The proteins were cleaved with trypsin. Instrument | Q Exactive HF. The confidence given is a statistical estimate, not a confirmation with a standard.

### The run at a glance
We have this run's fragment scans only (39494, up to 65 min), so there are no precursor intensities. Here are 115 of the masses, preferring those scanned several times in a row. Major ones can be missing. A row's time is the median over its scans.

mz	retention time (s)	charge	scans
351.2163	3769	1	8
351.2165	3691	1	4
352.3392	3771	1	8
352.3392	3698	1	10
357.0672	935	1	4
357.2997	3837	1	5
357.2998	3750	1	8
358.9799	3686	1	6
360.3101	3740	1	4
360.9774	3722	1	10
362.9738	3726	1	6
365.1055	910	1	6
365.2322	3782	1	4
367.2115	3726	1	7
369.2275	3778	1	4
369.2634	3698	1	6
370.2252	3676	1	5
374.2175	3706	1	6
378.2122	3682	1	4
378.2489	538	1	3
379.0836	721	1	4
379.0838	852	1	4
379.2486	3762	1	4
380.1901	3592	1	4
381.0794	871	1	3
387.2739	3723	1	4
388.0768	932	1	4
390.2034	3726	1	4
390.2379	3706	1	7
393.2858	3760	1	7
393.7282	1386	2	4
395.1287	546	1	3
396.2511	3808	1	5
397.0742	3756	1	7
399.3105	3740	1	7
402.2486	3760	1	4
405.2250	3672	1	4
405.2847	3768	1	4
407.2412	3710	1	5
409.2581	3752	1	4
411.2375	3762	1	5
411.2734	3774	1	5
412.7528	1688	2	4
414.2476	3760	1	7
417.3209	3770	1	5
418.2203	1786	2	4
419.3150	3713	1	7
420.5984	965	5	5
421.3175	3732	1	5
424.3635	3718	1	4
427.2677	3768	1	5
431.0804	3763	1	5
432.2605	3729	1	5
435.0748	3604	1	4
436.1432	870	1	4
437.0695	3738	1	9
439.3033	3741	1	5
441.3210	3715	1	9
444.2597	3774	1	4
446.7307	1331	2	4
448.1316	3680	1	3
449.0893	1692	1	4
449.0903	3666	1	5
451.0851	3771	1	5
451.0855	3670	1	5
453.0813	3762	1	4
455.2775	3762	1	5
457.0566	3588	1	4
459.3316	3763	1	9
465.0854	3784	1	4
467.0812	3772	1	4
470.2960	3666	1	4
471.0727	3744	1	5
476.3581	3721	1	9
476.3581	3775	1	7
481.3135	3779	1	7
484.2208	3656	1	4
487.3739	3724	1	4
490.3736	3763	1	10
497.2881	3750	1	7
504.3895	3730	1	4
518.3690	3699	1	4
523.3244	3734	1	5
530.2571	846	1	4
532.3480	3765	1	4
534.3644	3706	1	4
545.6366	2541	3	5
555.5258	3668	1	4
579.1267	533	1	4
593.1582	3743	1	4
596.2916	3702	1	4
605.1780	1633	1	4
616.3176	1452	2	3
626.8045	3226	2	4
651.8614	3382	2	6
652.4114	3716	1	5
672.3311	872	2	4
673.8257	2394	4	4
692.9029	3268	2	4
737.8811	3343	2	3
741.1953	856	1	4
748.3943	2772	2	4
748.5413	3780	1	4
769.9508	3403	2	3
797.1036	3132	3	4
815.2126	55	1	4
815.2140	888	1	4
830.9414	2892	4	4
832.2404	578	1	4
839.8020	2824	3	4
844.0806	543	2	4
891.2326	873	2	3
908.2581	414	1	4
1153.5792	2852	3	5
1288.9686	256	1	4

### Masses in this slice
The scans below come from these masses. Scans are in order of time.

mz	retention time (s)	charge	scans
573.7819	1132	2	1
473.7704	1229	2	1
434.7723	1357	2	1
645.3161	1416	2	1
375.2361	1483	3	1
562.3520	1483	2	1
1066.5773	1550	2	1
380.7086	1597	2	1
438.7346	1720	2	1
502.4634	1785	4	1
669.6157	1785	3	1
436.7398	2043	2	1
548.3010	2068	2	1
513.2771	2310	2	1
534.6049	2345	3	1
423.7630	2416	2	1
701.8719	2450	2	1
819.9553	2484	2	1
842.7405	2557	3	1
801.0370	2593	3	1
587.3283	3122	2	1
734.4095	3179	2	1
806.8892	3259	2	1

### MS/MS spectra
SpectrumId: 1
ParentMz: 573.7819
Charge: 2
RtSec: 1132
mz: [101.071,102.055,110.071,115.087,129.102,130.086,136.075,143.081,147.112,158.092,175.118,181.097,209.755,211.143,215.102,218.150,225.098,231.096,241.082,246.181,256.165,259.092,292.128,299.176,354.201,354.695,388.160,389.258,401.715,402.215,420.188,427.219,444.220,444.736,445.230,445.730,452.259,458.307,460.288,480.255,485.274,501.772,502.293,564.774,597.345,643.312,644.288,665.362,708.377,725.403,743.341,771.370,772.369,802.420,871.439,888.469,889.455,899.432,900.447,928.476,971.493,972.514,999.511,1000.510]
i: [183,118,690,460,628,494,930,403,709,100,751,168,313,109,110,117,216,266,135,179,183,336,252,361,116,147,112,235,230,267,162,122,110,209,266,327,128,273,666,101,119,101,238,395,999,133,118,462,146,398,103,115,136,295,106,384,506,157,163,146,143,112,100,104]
Sequences that fit:
1. EEYQHATLR, probability 99%
Assignments: imm. Q at 101.071; a1 at 102.055; imm. H at 110.071; imm. Y at 136.075; y1-NH3 at 158.092; y1 at 175.118; a2 at 231.096; b2-H2O at 241.082; b2 at 259.092; YQ internal at 292.128; y5²⁺ at 299.176; y6-H2O²⁺ at 354.201; y6-NH3²⁺ at 354.695; y7²⁺ at 444.736; y4 at 460.288; p-H2O²⁺ at 564.774; y5 at 597.345; y6-NH3 at 708.377; y6 at 725.403; y7-NH3 at 871.439; y7 at 888.469

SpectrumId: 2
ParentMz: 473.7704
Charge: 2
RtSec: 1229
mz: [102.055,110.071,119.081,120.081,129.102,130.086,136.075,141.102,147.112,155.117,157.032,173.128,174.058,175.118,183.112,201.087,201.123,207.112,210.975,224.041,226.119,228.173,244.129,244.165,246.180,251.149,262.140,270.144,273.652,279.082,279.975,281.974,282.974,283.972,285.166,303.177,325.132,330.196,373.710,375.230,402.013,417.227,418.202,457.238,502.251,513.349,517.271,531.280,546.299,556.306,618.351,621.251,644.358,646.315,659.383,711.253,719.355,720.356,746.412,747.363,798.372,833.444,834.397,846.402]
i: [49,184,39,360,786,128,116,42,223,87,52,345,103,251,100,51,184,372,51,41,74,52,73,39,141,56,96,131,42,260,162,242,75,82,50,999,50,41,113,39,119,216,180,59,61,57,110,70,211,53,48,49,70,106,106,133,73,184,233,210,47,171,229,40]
Sequences that fit:
1. LSSLKDQR, probability 99%
Assignments: a2 at 173.128; y1 at 175.118; b2-H2O at 183.112; b2 at 201.123; b3-H2O at 270.144; y4²⁺ at 273.652; y2-H2O at 285.166; y2 at 303.177; y5²⁺ at 330.196; y6²⁺ at 373.710; y7²⁺ at 417.227; y3 at 418.202; y4 at 546.299; b6 at 644.358; y5 at 659.383; y6 at 746.412; y7 at 833.444

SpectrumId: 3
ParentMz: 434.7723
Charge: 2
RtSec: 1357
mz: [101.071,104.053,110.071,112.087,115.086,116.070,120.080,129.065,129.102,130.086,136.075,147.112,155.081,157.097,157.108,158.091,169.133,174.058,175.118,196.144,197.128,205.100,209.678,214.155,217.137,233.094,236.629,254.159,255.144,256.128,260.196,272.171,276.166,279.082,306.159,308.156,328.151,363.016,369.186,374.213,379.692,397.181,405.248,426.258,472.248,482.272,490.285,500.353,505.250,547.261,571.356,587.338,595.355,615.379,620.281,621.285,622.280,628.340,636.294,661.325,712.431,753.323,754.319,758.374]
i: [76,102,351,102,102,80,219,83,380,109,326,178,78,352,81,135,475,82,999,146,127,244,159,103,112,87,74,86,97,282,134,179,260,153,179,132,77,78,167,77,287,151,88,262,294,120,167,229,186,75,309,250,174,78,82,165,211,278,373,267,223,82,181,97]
Sequences that fit:
1. RPDLIVR, probability 99%
Assignments: imm. R-NH3 at 112.087; y1-H2O at 157.108; y1-NH3 at 158.091; y1 at 175.118; b2 at 254.159; b3 at 369.186; p-NH3²⁺ at 426.258; b4 at 482.272; y4 at 500.353; b5 at 595.355; y5 at 615.379; y6 at 712.431

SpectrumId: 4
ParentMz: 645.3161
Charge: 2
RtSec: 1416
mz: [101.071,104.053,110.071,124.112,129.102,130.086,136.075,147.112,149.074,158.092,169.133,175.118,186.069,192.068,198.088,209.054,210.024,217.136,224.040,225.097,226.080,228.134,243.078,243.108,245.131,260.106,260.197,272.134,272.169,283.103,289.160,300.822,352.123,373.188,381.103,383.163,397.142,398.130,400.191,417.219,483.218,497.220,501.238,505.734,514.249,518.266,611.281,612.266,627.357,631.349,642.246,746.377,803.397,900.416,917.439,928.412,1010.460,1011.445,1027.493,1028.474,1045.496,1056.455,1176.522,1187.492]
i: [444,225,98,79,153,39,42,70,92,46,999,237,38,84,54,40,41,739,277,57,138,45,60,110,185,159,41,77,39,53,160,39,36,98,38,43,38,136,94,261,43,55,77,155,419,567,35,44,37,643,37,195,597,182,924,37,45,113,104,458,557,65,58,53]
Sequences that fit:
1. LMQNGDLTQNR, probability 99%
Assignments: imm. Q at 101.071; imm. M at 104.053; y1-NH3 at 158.092; y1 at 175.118; a2 at 217.136; QN internal at 243.108; b2 at 245.131; MQ internal at 260.106; y2-NH3 at 272.134; y2 at 289.160; b3 at 373.188; y3-NH3 at 400.191; y3 at 417.219; y4-NH3 at 501.238; y9-H2O²⁺ at 514.249; y4 at 518.266; y5 at 631.349; b6-NH3 at 642.246; y6 at 746.377; y7 at 803.397; y8-NH3 at 900.416; y8 at 917.439; y9-H2O at 1027.493; y9-NH3 at 1028.474; y9 at 1045.496

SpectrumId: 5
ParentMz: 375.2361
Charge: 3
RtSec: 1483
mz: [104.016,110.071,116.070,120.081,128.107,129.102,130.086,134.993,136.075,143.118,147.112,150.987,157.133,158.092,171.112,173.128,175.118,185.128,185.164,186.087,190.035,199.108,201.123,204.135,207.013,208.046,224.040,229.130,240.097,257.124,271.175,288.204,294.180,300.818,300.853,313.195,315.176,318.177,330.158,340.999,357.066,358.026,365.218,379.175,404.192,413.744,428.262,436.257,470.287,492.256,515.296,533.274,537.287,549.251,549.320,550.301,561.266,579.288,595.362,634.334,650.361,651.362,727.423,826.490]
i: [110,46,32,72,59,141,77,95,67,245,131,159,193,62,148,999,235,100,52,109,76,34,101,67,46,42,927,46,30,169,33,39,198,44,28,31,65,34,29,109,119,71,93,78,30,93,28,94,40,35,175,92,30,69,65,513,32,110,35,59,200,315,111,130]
Sequences that fit:
1. LAIVGRPNVGK, probability 30%
2. IAIVGRPNVGK, probability 30%
3. IALVGRPNVGK, probability 30%
These differ only by I and L, which have the same mass.
Assignments, assuming the first: y1-H2O at 129.102; y1-NH3 at 130.086; y1 at 147.112; a2 at 157.133; b2 at 185.128; y2 at 204.135; y8²⁺ at 413.744; y9²⁺ at 470.287; y7 at 727.423; y8 at 826.490

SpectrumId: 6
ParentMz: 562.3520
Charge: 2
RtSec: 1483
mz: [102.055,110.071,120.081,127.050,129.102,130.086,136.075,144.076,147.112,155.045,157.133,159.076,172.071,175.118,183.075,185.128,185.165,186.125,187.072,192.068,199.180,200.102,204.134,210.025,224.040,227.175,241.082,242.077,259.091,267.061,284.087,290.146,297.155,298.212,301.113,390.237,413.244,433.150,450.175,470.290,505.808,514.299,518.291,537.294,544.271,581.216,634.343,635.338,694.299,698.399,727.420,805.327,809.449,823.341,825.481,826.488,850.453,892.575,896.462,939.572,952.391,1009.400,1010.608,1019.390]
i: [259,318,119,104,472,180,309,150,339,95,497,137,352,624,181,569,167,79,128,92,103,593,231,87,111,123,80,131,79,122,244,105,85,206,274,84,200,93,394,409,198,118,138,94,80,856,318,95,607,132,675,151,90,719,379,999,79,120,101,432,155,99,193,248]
Sequences that fit:
1. LAIVGRPNVGK, probability 35%
2. IAIVGRPNVGK, probability 30%
3. IALVGRPNVGK, probability 30%
These differ only by I and L, which have the same mass.
Assignments, assuming the first: y1-H2O at 129.102; y1-NH3 at 130.086; y1 at 147.112; a2 at 157.133; b2 at 185.128; y2-H2O at 186.125; y2 at 204.134; b3 at 298.212; y9²⁺ at 470.290; y10²⁺ at 505.808; y5 at 514.299; y7 at 727.420; y8 at 826.488; y9 at 939.572; y10 at 1010.608

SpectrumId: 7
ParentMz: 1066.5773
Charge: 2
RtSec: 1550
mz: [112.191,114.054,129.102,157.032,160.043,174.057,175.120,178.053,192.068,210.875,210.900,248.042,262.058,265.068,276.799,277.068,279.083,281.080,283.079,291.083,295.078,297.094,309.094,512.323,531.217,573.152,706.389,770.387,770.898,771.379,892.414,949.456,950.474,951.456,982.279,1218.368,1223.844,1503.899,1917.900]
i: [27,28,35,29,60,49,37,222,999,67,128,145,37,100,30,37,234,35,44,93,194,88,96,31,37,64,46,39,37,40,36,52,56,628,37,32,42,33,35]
Sequences that fit: unknown

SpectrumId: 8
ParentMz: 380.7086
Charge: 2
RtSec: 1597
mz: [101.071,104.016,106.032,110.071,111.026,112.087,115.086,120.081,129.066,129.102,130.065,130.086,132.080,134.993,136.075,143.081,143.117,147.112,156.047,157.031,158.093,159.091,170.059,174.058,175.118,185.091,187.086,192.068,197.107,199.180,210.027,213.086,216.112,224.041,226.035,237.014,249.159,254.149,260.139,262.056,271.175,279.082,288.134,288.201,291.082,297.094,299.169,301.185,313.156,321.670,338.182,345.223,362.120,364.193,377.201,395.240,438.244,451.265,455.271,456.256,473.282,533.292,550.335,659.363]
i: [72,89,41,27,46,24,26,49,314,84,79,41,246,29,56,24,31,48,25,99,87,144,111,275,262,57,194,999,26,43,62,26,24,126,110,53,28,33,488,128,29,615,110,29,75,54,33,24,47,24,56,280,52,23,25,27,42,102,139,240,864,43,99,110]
Sequences that fit:
1. MVGQGLR, probability 55%
Assignments: imm. Q at 101.071; imm. R-NH3 at 112.087; y1-NH3 at 158.093; y1 at 175.118; a3 at 260.139; y2-NH3 at 271.175; b3 at 288.134; y2 at 288.201; QGL internal at 299.169; y3 at 345.223; y4-H2O at 455.271; y4-NH3 at 456.256; y4 at 473.282

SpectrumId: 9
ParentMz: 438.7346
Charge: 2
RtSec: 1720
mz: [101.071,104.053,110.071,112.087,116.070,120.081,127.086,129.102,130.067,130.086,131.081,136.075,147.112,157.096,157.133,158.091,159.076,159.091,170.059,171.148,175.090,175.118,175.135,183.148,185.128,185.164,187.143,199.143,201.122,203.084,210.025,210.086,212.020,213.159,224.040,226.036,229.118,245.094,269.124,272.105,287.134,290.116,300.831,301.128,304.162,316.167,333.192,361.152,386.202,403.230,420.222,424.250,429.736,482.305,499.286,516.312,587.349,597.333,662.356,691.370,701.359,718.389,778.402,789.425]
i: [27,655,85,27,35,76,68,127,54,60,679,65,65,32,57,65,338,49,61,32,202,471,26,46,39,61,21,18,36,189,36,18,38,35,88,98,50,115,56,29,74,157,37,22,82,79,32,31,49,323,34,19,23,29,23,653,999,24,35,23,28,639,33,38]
Sequences that fit:
1. SAMALVER, probability 99%
Assignments: imm. M at 104.053; imm. R-NH3 at 112.087; a2 at 131.081; AL-CO internal at 157.133; y1-NH3 at 158.091; b2 at 159.076; AM-CO internal at 175.090; y1 at 175.118; AL internal at 185.128; LV-CO internal at 185.164; VE-CO internal at 201.122; AM internal at 203.084; LV internal at 213.159; VE internal at 229.118; b3-H2O at 272.105; y2-NH3 at 287.134; b3 at 290.116; y2 at 304.162; MAL internal at 316.167; b4 at 361.152; y3-NH3 at 386.202; y3 at 403.230; y4-NH3 at 499.286; y4 at 516.312; y5 at 587.349; y6-NH3 at 701.359; y6 at 718.389; y7 at 789.425

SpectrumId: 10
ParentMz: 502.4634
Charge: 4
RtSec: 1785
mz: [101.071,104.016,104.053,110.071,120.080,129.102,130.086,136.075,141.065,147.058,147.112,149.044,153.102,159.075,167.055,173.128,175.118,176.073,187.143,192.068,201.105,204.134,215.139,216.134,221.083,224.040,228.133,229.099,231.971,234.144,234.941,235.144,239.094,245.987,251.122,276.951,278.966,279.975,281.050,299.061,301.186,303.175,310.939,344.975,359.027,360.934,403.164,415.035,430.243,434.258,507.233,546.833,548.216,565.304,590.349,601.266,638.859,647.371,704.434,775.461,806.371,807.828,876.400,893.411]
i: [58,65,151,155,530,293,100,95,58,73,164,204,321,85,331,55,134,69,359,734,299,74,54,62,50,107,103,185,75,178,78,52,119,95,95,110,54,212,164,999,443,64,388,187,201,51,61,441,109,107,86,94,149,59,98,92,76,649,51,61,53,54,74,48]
Sequences that fit:
1. PMFGDNGSGMHC[+71.0371]HMSLSK, probability 90%
Assignments: imm. M at 104.053; imm. H at 110.071; imm. F at 120.080; y1-H2O at 129.102; y1-NH3 at 130.086; y1 at 147.112; a2 at 201.105; y2-H2O at 216.134; b2 at 229.099; y2 at 234.144; y4 at 434.258; y8²⁺ at 507.233; b5 at 548.216; y5 at 565.304; y10²⁺ at 601.266; y15-NH3²⁺ at 807.828; y7 at 876.400

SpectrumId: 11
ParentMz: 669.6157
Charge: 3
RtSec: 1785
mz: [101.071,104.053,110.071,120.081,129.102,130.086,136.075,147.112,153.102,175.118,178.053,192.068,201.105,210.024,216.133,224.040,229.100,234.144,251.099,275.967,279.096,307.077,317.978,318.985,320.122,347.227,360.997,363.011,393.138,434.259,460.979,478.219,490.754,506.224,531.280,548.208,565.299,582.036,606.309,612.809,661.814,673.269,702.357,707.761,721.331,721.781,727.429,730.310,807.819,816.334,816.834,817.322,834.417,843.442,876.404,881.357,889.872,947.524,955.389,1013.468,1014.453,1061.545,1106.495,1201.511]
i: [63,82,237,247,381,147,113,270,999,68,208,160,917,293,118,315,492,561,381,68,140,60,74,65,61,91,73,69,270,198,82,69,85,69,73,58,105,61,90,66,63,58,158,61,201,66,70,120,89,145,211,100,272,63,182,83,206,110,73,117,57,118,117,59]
The same neutral mass as scan 10, at another charge and at about the same time. Shared peaks include scan 10's b2, y1, y2, y4, y5 and y7.
Sequences that fit:
1. PMFGDNGSGMHC[+71.0371]HMSLSK, probability 90%
Assignments: imm. M at 104.053; imm. H at 110.071; imm. F at 120.081; y1-H2O at 129.102; y1-NH3 at 130.086; y1 at 147.112; a2 at 201.105; y2-H2O at 216.133; b2 at 229.100; y2 at 234.144; FGD internal at 320.122; y3 at 347.227; y4 at 434.259; y5 at 565.299; y6 at 702.357; y13²⁺ at 730.310; y15-NH3²⁺ at 807.819; y15²⁺ at 816.334; y15²⁺+i at 816.834; y7 at 876.404; y16-NH3²⁺ at 881.357; y16²⁺ at 889.872; y17²⁺ at 955.389; y8 at 1013.468

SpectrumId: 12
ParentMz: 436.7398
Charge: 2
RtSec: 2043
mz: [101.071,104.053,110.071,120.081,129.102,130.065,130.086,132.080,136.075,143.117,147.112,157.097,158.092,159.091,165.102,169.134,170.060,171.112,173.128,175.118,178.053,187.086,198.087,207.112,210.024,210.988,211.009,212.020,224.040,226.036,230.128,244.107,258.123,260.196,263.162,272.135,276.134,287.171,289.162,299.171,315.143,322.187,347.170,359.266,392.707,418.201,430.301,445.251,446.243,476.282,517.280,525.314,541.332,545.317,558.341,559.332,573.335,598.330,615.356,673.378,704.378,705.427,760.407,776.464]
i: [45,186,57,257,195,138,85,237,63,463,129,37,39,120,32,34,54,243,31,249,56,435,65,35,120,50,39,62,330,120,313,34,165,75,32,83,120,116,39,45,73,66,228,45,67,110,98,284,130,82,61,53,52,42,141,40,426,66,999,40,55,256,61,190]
Sequences that fit:
1. AWGLGVNR, probability 99%
Assignments: y1-NH3 at 158.092; imm. W at 159.091; y1 at 175.118; a2 at 230.128; b2 at 258.123; y2-NH3 at 272.135; y2 at 289.162; b3 at 315.143; y7-NH3²⁺ at 392.707; y4 at 445.251; y5 at 558.341; y6-NH3 at 598.330; y6 at 615.356

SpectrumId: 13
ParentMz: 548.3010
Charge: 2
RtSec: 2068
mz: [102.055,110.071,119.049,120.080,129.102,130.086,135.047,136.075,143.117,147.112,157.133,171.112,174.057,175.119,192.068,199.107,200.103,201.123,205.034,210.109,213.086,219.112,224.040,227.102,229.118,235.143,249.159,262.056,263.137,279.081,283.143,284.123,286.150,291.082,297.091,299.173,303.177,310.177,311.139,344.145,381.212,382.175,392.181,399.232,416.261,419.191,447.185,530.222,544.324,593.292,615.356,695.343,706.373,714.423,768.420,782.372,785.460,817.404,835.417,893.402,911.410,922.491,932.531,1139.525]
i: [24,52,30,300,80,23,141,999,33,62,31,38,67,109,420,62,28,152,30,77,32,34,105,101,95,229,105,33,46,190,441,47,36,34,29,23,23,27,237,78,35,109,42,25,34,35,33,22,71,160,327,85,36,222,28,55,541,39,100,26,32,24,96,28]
Sequences that fit:
1. YFAVAQLQR, probability 50%
2. YFAVAQIQR, probability 50%
These differ only by I and L, which have the same mass.
Assignments, assuming the first: imm. F at 120.080; imm. Y at 136.075; AV-CO internal at 143.117; AV internal at 171.112; y1 at 175.119; AQ internal at 200.103; FA internal at 219.112; a2 at 283.143; y2-NH3 at 286.150; VAQ internal at 299.173; y2 at 303.177; b2 at 311.139; b3 at 382.175; y3-NH3 at 399.232; y3 at 416.261; y4 at 544.324; y5 at 615.356; y6 at 714.423; y7 at 785.460; y8 at 932.531
Likely also present: YVELPDAYK (2+, m/z 549.28): y1 at 147.112; b2 at 263.137; y2 at 310.177; y3 at 381.212; b3 at 392.181; y5 at 593.292; y6 at 706.373; y7 at 835.417

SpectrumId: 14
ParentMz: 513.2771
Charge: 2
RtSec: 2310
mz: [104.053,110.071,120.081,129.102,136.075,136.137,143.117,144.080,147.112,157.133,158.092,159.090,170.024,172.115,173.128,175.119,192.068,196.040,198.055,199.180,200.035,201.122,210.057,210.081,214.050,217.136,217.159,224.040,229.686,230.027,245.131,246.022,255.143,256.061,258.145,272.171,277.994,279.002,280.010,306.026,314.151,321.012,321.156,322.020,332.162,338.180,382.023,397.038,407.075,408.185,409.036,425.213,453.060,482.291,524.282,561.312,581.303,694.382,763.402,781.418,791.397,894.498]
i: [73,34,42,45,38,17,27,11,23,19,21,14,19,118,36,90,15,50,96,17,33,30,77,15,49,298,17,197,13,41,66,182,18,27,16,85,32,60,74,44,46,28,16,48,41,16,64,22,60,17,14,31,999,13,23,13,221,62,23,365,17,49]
Sequences that fit:
1. MLSLGVSYR, probability 99%
Assignments: imm. M at 104.053; imm. Y at 136.075; y1-NH3 at 158.092; y1 at 175.119; a2 at 217.136; b2 at 245.131; SLG internal at 258.145; b3-H2O at 314.151; y2-NH3 at 321.156; b3 at 332.162; y2 at 338.180; y3-NH3 at 408.185; y3 at 425.213; y4 at 524.282; y5 at 581.303; y6 at 694.382; y7-H2O at 763.402; y7 at 781.418; y8 at 894.498

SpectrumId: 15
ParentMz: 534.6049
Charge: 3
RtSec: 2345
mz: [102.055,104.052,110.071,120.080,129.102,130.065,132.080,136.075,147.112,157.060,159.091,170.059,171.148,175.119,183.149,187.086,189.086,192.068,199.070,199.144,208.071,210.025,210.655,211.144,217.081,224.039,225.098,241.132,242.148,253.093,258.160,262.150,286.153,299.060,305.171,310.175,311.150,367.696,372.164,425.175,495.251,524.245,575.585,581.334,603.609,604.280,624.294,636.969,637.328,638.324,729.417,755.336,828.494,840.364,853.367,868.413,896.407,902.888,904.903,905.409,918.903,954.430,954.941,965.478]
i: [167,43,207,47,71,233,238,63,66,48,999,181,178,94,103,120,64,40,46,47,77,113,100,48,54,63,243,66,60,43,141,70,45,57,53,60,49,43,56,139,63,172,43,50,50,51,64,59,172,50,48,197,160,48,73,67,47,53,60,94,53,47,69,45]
Sequences that fit:
1. ATHDVLPLMENAYK, probability 99%
Assignments: imm. E at 102.055; imm. M at 104.052; imm. H at 110.071; y1-H2O at 129.102; imm. Y at 136.075; y1 at 147.112; y2 at 310.175; b7²⁺ at 367.696; b4 at 425.175; y4 at 495.251; b5 at 524.245; y5 at 624.294; b6 at 637.328; y11-NH3²⁺ at 638.324; y6 at 755.336; y7 at 868.413; y8 at 965.478

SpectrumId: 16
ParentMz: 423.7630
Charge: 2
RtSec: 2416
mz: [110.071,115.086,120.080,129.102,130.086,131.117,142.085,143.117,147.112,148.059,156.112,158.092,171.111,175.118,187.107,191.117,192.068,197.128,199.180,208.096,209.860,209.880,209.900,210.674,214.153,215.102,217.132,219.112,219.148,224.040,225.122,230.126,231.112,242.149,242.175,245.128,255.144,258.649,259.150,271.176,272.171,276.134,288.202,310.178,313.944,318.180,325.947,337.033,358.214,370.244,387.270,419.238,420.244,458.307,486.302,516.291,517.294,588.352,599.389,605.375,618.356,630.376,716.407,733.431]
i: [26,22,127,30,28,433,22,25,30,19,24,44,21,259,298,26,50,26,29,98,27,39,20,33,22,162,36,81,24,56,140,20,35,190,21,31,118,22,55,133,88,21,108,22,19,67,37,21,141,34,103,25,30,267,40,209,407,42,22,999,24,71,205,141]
Sequences that fit:
1. LQFAVLR, probability 99%
Assignments: imm. F at 120.080; AV-CO internal at 143.117; y1-NH3 at 158.092; AV internal at 171.111; y1 at 175.118; FA-CO internal at 191.117; a2 at 214.153; FA internal at 219.112; b2-NH3 at 225.122; b2 at 242.149; y2-NH3 at 271.176; QF internal at 276.134; y2 at 288.202; FAV internal at 318.180; y3-NH3 at 370.244; y3 at 387.270; y4 at 458.307; y5-NH3 at 588.352; y5 at 605.375; y6-NH3 at 716.407; y6 at 733.431

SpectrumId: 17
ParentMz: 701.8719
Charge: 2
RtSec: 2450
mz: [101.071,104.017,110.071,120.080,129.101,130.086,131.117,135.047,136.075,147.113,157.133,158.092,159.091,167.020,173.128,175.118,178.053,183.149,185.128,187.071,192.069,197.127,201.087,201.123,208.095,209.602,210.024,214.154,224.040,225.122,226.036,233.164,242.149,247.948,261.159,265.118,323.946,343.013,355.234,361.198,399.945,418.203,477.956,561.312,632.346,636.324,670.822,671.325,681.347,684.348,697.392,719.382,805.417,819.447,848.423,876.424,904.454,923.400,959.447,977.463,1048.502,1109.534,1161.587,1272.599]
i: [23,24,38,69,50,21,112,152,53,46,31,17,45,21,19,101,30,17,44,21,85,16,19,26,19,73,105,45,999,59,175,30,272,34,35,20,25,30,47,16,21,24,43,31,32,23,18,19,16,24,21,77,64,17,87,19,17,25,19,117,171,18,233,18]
Sequences that fit:
1. LQLAEESATVWR, probability 99%
Assignments: imm. Q at 101.071; y1-NH3 at 158.092; imm. W at 159.091; y1 at 175.118; a2 at 214.154; b2-NH3 at 225.122; b2 at 242.149; b3 at 355.234; y2 at 361.198; y4 at 561.312; y5 at 632.346; y11-H2O²⁺ at 636.324; b6 at 684.348; y6 at 719.382; y7 at 848.423; y8-H2O at 959.447; y8 at 977.463; y9 at 1048.502; y10 at 1161.587

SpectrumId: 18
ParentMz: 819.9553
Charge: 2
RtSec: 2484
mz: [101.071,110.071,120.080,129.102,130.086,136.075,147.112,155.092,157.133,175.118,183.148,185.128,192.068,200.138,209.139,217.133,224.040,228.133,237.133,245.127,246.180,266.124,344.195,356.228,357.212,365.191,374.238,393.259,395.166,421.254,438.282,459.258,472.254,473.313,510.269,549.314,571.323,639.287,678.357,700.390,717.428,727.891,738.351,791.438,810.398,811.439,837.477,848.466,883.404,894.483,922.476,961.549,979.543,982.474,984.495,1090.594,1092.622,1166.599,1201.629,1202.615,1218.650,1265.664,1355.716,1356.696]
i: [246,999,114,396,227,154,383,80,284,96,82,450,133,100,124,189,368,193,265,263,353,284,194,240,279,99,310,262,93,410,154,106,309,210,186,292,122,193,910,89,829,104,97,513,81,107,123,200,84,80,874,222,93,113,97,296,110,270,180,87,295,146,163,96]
Sequences that fit:
1. AIVHQELMPFVQVK, probability 99%
Assignments: imm. Q at 101.071; imm. H at 110.071; imm. F at 120.080; y1-H2O at 129.102; y1-NH3 at 130.086; y1 at 147.112; a2 at 157.133; b2 at 185.128; VQ-CO internal at 200.138; VH-CO internal at 209.139; PF-CO internal at 217.133; VQ internal at 228.133; VH internal at 237.133; PF internal at 245.127; y2 at 246.180; HQ internal at 266.124; PFV internal at 344.195; y3-H2O at 356.228; y3-NH3 at 357.212; VHQ internal at 365.191; y3 at 374.238; a4 at 393.259; HQE internal at 395.166; b4 at 421.254; PFVQ internal at 472.254; b9²⁺ at 510.269; b5 at 549.314; PFVQV internal at 571.323; b6 at 678.357; y6 at 717.428; y12²⁺ at 727.891; b7 at 791.438; p-NH3²⁺ at 811.439; y7 at 848.466; a8 at 894.483; b8 at 922.476; y8 at 961.549; y9 at 1090.594; b10 at 1166.599; y10-NH3 at 1201.629; y10 at 1218.650; b11 at 1265.664; y11 at 1355.716

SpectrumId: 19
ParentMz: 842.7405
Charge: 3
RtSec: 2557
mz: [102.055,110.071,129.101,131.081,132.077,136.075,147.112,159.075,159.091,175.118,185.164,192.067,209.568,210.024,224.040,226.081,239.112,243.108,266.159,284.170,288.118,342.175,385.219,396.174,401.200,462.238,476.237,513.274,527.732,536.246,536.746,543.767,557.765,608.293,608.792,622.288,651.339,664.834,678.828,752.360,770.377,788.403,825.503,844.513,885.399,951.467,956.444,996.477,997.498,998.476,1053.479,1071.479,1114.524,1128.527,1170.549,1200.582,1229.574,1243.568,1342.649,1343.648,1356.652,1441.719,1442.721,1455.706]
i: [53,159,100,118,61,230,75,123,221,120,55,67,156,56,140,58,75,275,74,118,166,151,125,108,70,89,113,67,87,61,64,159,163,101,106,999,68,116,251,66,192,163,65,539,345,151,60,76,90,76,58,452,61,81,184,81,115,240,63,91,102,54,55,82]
Sequences that fit:
1. SAELLHHYYEIVWDEQQTHK, probability 85%
2. SAELLHHYYELVWDEQQTHK, probability 15%
These differ only by I and L, which have the same mass.
Assignments, assuming the first: imm. E at 102.055; imm. H at 110.071; y1-H2O at 129.101; a2 at 131.081; imm. Y at 136.075; y1 at 147.112; b2 at 159.075; imm. W at 159.091; TH internal at 239.112; y2-H2O at 266.159; y2 at 284.170; b3 at 288.118; y3 at 385.219; b4 at 401.200; b8²⁺ at 476.237; y4 at 513.274; y8-NH3²⁺ at 527.732; y8²⁺ at 536.246; y8²⁺+i at 536.746; b9²⁺ at 557.765; b10²⁺ at 622.288; b6 at 651.339; b11²⁺ at 678.828; y6-H2O at 752.360; y6 at 770.377; b7 at 788.403; y7 at 885.399; b8 at 951.467; y8-H2O at 1053.479; y8 at 1071.479; b9 at 1114.524; y9 at 1170.549; b10 at 1243.568; b11 at 1356.652; b12 at 1455.706

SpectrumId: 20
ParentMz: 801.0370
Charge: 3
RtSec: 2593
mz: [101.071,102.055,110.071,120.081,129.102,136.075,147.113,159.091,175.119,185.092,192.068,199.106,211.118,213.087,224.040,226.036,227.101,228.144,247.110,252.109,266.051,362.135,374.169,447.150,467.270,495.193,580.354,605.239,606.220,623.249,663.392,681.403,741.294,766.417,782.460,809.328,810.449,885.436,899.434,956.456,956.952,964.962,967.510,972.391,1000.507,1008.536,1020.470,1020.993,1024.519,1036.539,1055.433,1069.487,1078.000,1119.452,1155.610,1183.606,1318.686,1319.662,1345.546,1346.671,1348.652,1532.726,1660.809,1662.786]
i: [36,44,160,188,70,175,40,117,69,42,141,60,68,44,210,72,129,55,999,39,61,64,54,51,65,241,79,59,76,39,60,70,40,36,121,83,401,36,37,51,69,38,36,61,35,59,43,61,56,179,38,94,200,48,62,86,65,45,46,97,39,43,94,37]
Sequences that fit:
1. ARPAALTEPEFYWQHNQDPM, probability 99%
Assignments: imm. Q at 101.071; imm. E at 102.055; imm. H at 110.071; imm. F at 120.081; imm. Y at 136.075; imm. W at 159.091; DP-CO internal at 185.092; EP-CO internal at 199.106; b2-NH3 at 211.118; DP internal at 213.087; EP internal at 227.101; b2 at 228.144; y2 at 247.110; HN internal at 252.109; y3 at 362.135; PEF internal at 374.169; b5 at 467.270; HNQD internal at 495.193; b6 at 580.354; b7-H2O at 663.392; b7 at 681.403; y6 at 741.294; b8 at 810.449; b15²⁺ at 899.434; b16²⁺ at 956.456; b16²⁺+i at 956.952; a10 at 1008.536; b10 at 1036.539; y8 at 1055.433; b18-NH3²⁺ at 1069.487; b18²⁺ at 1078.000; a11 at 1155.610; b11 at 1183.606; b12 at 1346.671; b14 at 1660.809

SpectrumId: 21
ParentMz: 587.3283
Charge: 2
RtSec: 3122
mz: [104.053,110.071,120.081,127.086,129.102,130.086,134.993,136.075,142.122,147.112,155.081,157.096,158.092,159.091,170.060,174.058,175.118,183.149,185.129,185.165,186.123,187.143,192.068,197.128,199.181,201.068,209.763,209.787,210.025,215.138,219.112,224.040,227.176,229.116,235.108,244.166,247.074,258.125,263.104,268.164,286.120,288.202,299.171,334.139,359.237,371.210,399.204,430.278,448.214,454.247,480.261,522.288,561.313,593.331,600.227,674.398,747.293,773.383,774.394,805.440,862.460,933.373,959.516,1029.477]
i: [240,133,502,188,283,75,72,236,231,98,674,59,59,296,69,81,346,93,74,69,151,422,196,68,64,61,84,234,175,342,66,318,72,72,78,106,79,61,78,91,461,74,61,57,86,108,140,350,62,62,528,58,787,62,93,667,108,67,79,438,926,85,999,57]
Sequences that fit:
1. ITPGMLMAALR, probability 99%
Assignments: imm. M at 104.053; PG-CO internal at 127.086; PG internal at 155.081; y1-NH3 at 158.092; y1 at 175.118; AL internal at 185.129; a2 at 187.143; b2-H2O at 197.128; b2 at 215.138; PGM internal at 286.120; y2 at 288.202; y3 at 359.237; PGML internal at 399.204; y4 at 430.278; y9²⁺ at 480.261; y5 at 561.313; y6 at 674.398; y7 at 805.440; y8 at 862.460; y9 at 959.516

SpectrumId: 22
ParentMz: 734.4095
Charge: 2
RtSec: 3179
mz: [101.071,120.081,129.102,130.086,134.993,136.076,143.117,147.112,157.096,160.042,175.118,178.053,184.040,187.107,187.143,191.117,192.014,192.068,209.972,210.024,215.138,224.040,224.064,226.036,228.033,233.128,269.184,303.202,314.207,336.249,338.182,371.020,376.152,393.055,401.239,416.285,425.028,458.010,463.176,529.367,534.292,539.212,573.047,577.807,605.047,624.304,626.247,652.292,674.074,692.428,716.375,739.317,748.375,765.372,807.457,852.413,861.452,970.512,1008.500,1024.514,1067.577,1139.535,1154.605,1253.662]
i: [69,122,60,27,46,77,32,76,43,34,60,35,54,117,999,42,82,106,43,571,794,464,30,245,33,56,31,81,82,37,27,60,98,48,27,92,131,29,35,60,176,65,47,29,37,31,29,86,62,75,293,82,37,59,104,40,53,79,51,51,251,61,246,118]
Sequences that fit:
1. TLVSPYDYLIGVK, probability 99%
Assignments: y1-H2O at 129.102; y1-NH3 at 130.086; imm. Y at 136.076; y1 at 147.112; GV internal at 157.096; VS internal at 187.107; a2 at 187.143; b2 at 215.138; y3 at 303.202; b3 at 314.207; PYD internal at 376.152; b4 at 401.239; y4 at 416.285; y5 at 529.367; y9²⁺ at 534.292; PYDY internal at 539.212; y10²⁺ at 577.807; PYDYL internal at 652.292; y6 at 692.428; y7 at 807.457; y8 at 970.512; y9 at 1067.577; y10 at 1154.605; y11 at 1253.662

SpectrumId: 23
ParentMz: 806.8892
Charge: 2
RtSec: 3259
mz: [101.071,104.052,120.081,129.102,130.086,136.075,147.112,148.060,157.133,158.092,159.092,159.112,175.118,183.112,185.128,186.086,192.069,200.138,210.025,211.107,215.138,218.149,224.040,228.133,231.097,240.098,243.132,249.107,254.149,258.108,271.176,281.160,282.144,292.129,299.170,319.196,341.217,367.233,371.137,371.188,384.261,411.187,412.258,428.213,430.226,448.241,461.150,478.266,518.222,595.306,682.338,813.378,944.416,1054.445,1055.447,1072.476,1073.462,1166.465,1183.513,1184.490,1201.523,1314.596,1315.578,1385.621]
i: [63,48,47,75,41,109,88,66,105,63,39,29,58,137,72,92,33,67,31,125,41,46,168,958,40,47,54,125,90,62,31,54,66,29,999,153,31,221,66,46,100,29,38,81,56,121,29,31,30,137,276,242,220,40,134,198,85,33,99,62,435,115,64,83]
Sequences that fit:
1. LNAIEQMMSFETAK, probability 99%
Assignments: imm. Q at 101.071; imm. M at 104.052; imm. F at 120.081; y1-H2O at 129.102; y1-NH3 at 130.086; y1 at 147.112; AI-CO internal at 157.133; NA-CO internal at 158.092; AI internal at 185.128; NA internal at 186.086; a2 at 200.138; b2-NH3 at 211.107; IE-CO internal at 215.138; y2 at 218.149; b2 at 228.133; ET internal at 231.097; EQ-H2O internal at 240.098; IE internal at 243.132; EQ internal at 258.108; a3 at 271.176; b3-H2O at 281.160; b3-NH3 at 282.144; b3 at 299.170; y3 at 319.196; IEQ internal at 371.188; a4 at 384.261; b4 at 412.258; NAIE internal at 428.213; y4-H2O at 430.226; y4 at 448.241; y5 at 595.306; y6 at 682.338; y7 at 813.378; y8 at 944.416; y9-NH3 at 1055.447; y9 at 1072.476; y10-H2O at 1183.513; y10-NH3 at 1184.490; y10 at 1201.523; y11 at 1314.596

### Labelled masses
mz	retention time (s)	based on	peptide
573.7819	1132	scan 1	EEYQHATLR
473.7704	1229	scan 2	LSSLKDQR
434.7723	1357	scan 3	RPDLIVR
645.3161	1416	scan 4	LMQNGDLTQNR
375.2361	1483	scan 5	LAIVGRPNVGK (I or L uncertain)
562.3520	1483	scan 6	LAIVGRPNVGK (I or L uncertain)
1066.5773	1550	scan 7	unassigned
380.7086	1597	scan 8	MVGQGLR (uncertain)
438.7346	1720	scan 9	SAMALVER
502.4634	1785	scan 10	PMFGDNGSGMHC[+71.0371]HMSLSK
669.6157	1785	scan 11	PMFGDNGSGMHC[+71.0371]HMSLSK
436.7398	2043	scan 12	AWGLGVNR
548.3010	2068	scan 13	YFAVAQLQR (I or L uncertain)
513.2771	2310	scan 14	MLSLGVSYR
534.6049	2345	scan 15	ATHDVLPLMENAYK
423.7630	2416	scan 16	LQFAVLR
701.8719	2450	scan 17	LQLAEESATVWR
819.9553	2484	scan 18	AIVHQELMPFVQVK
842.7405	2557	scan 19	SAELLHHYYEIVWDEQQTHK
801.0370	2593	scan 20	ARPAALTEPEFYWQHNQDPM
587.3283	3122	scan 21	ITPGMLMAALR
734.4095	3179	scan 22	TLVSPYDYLIGVK
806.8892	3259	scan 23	LNAIEQMMSFETAK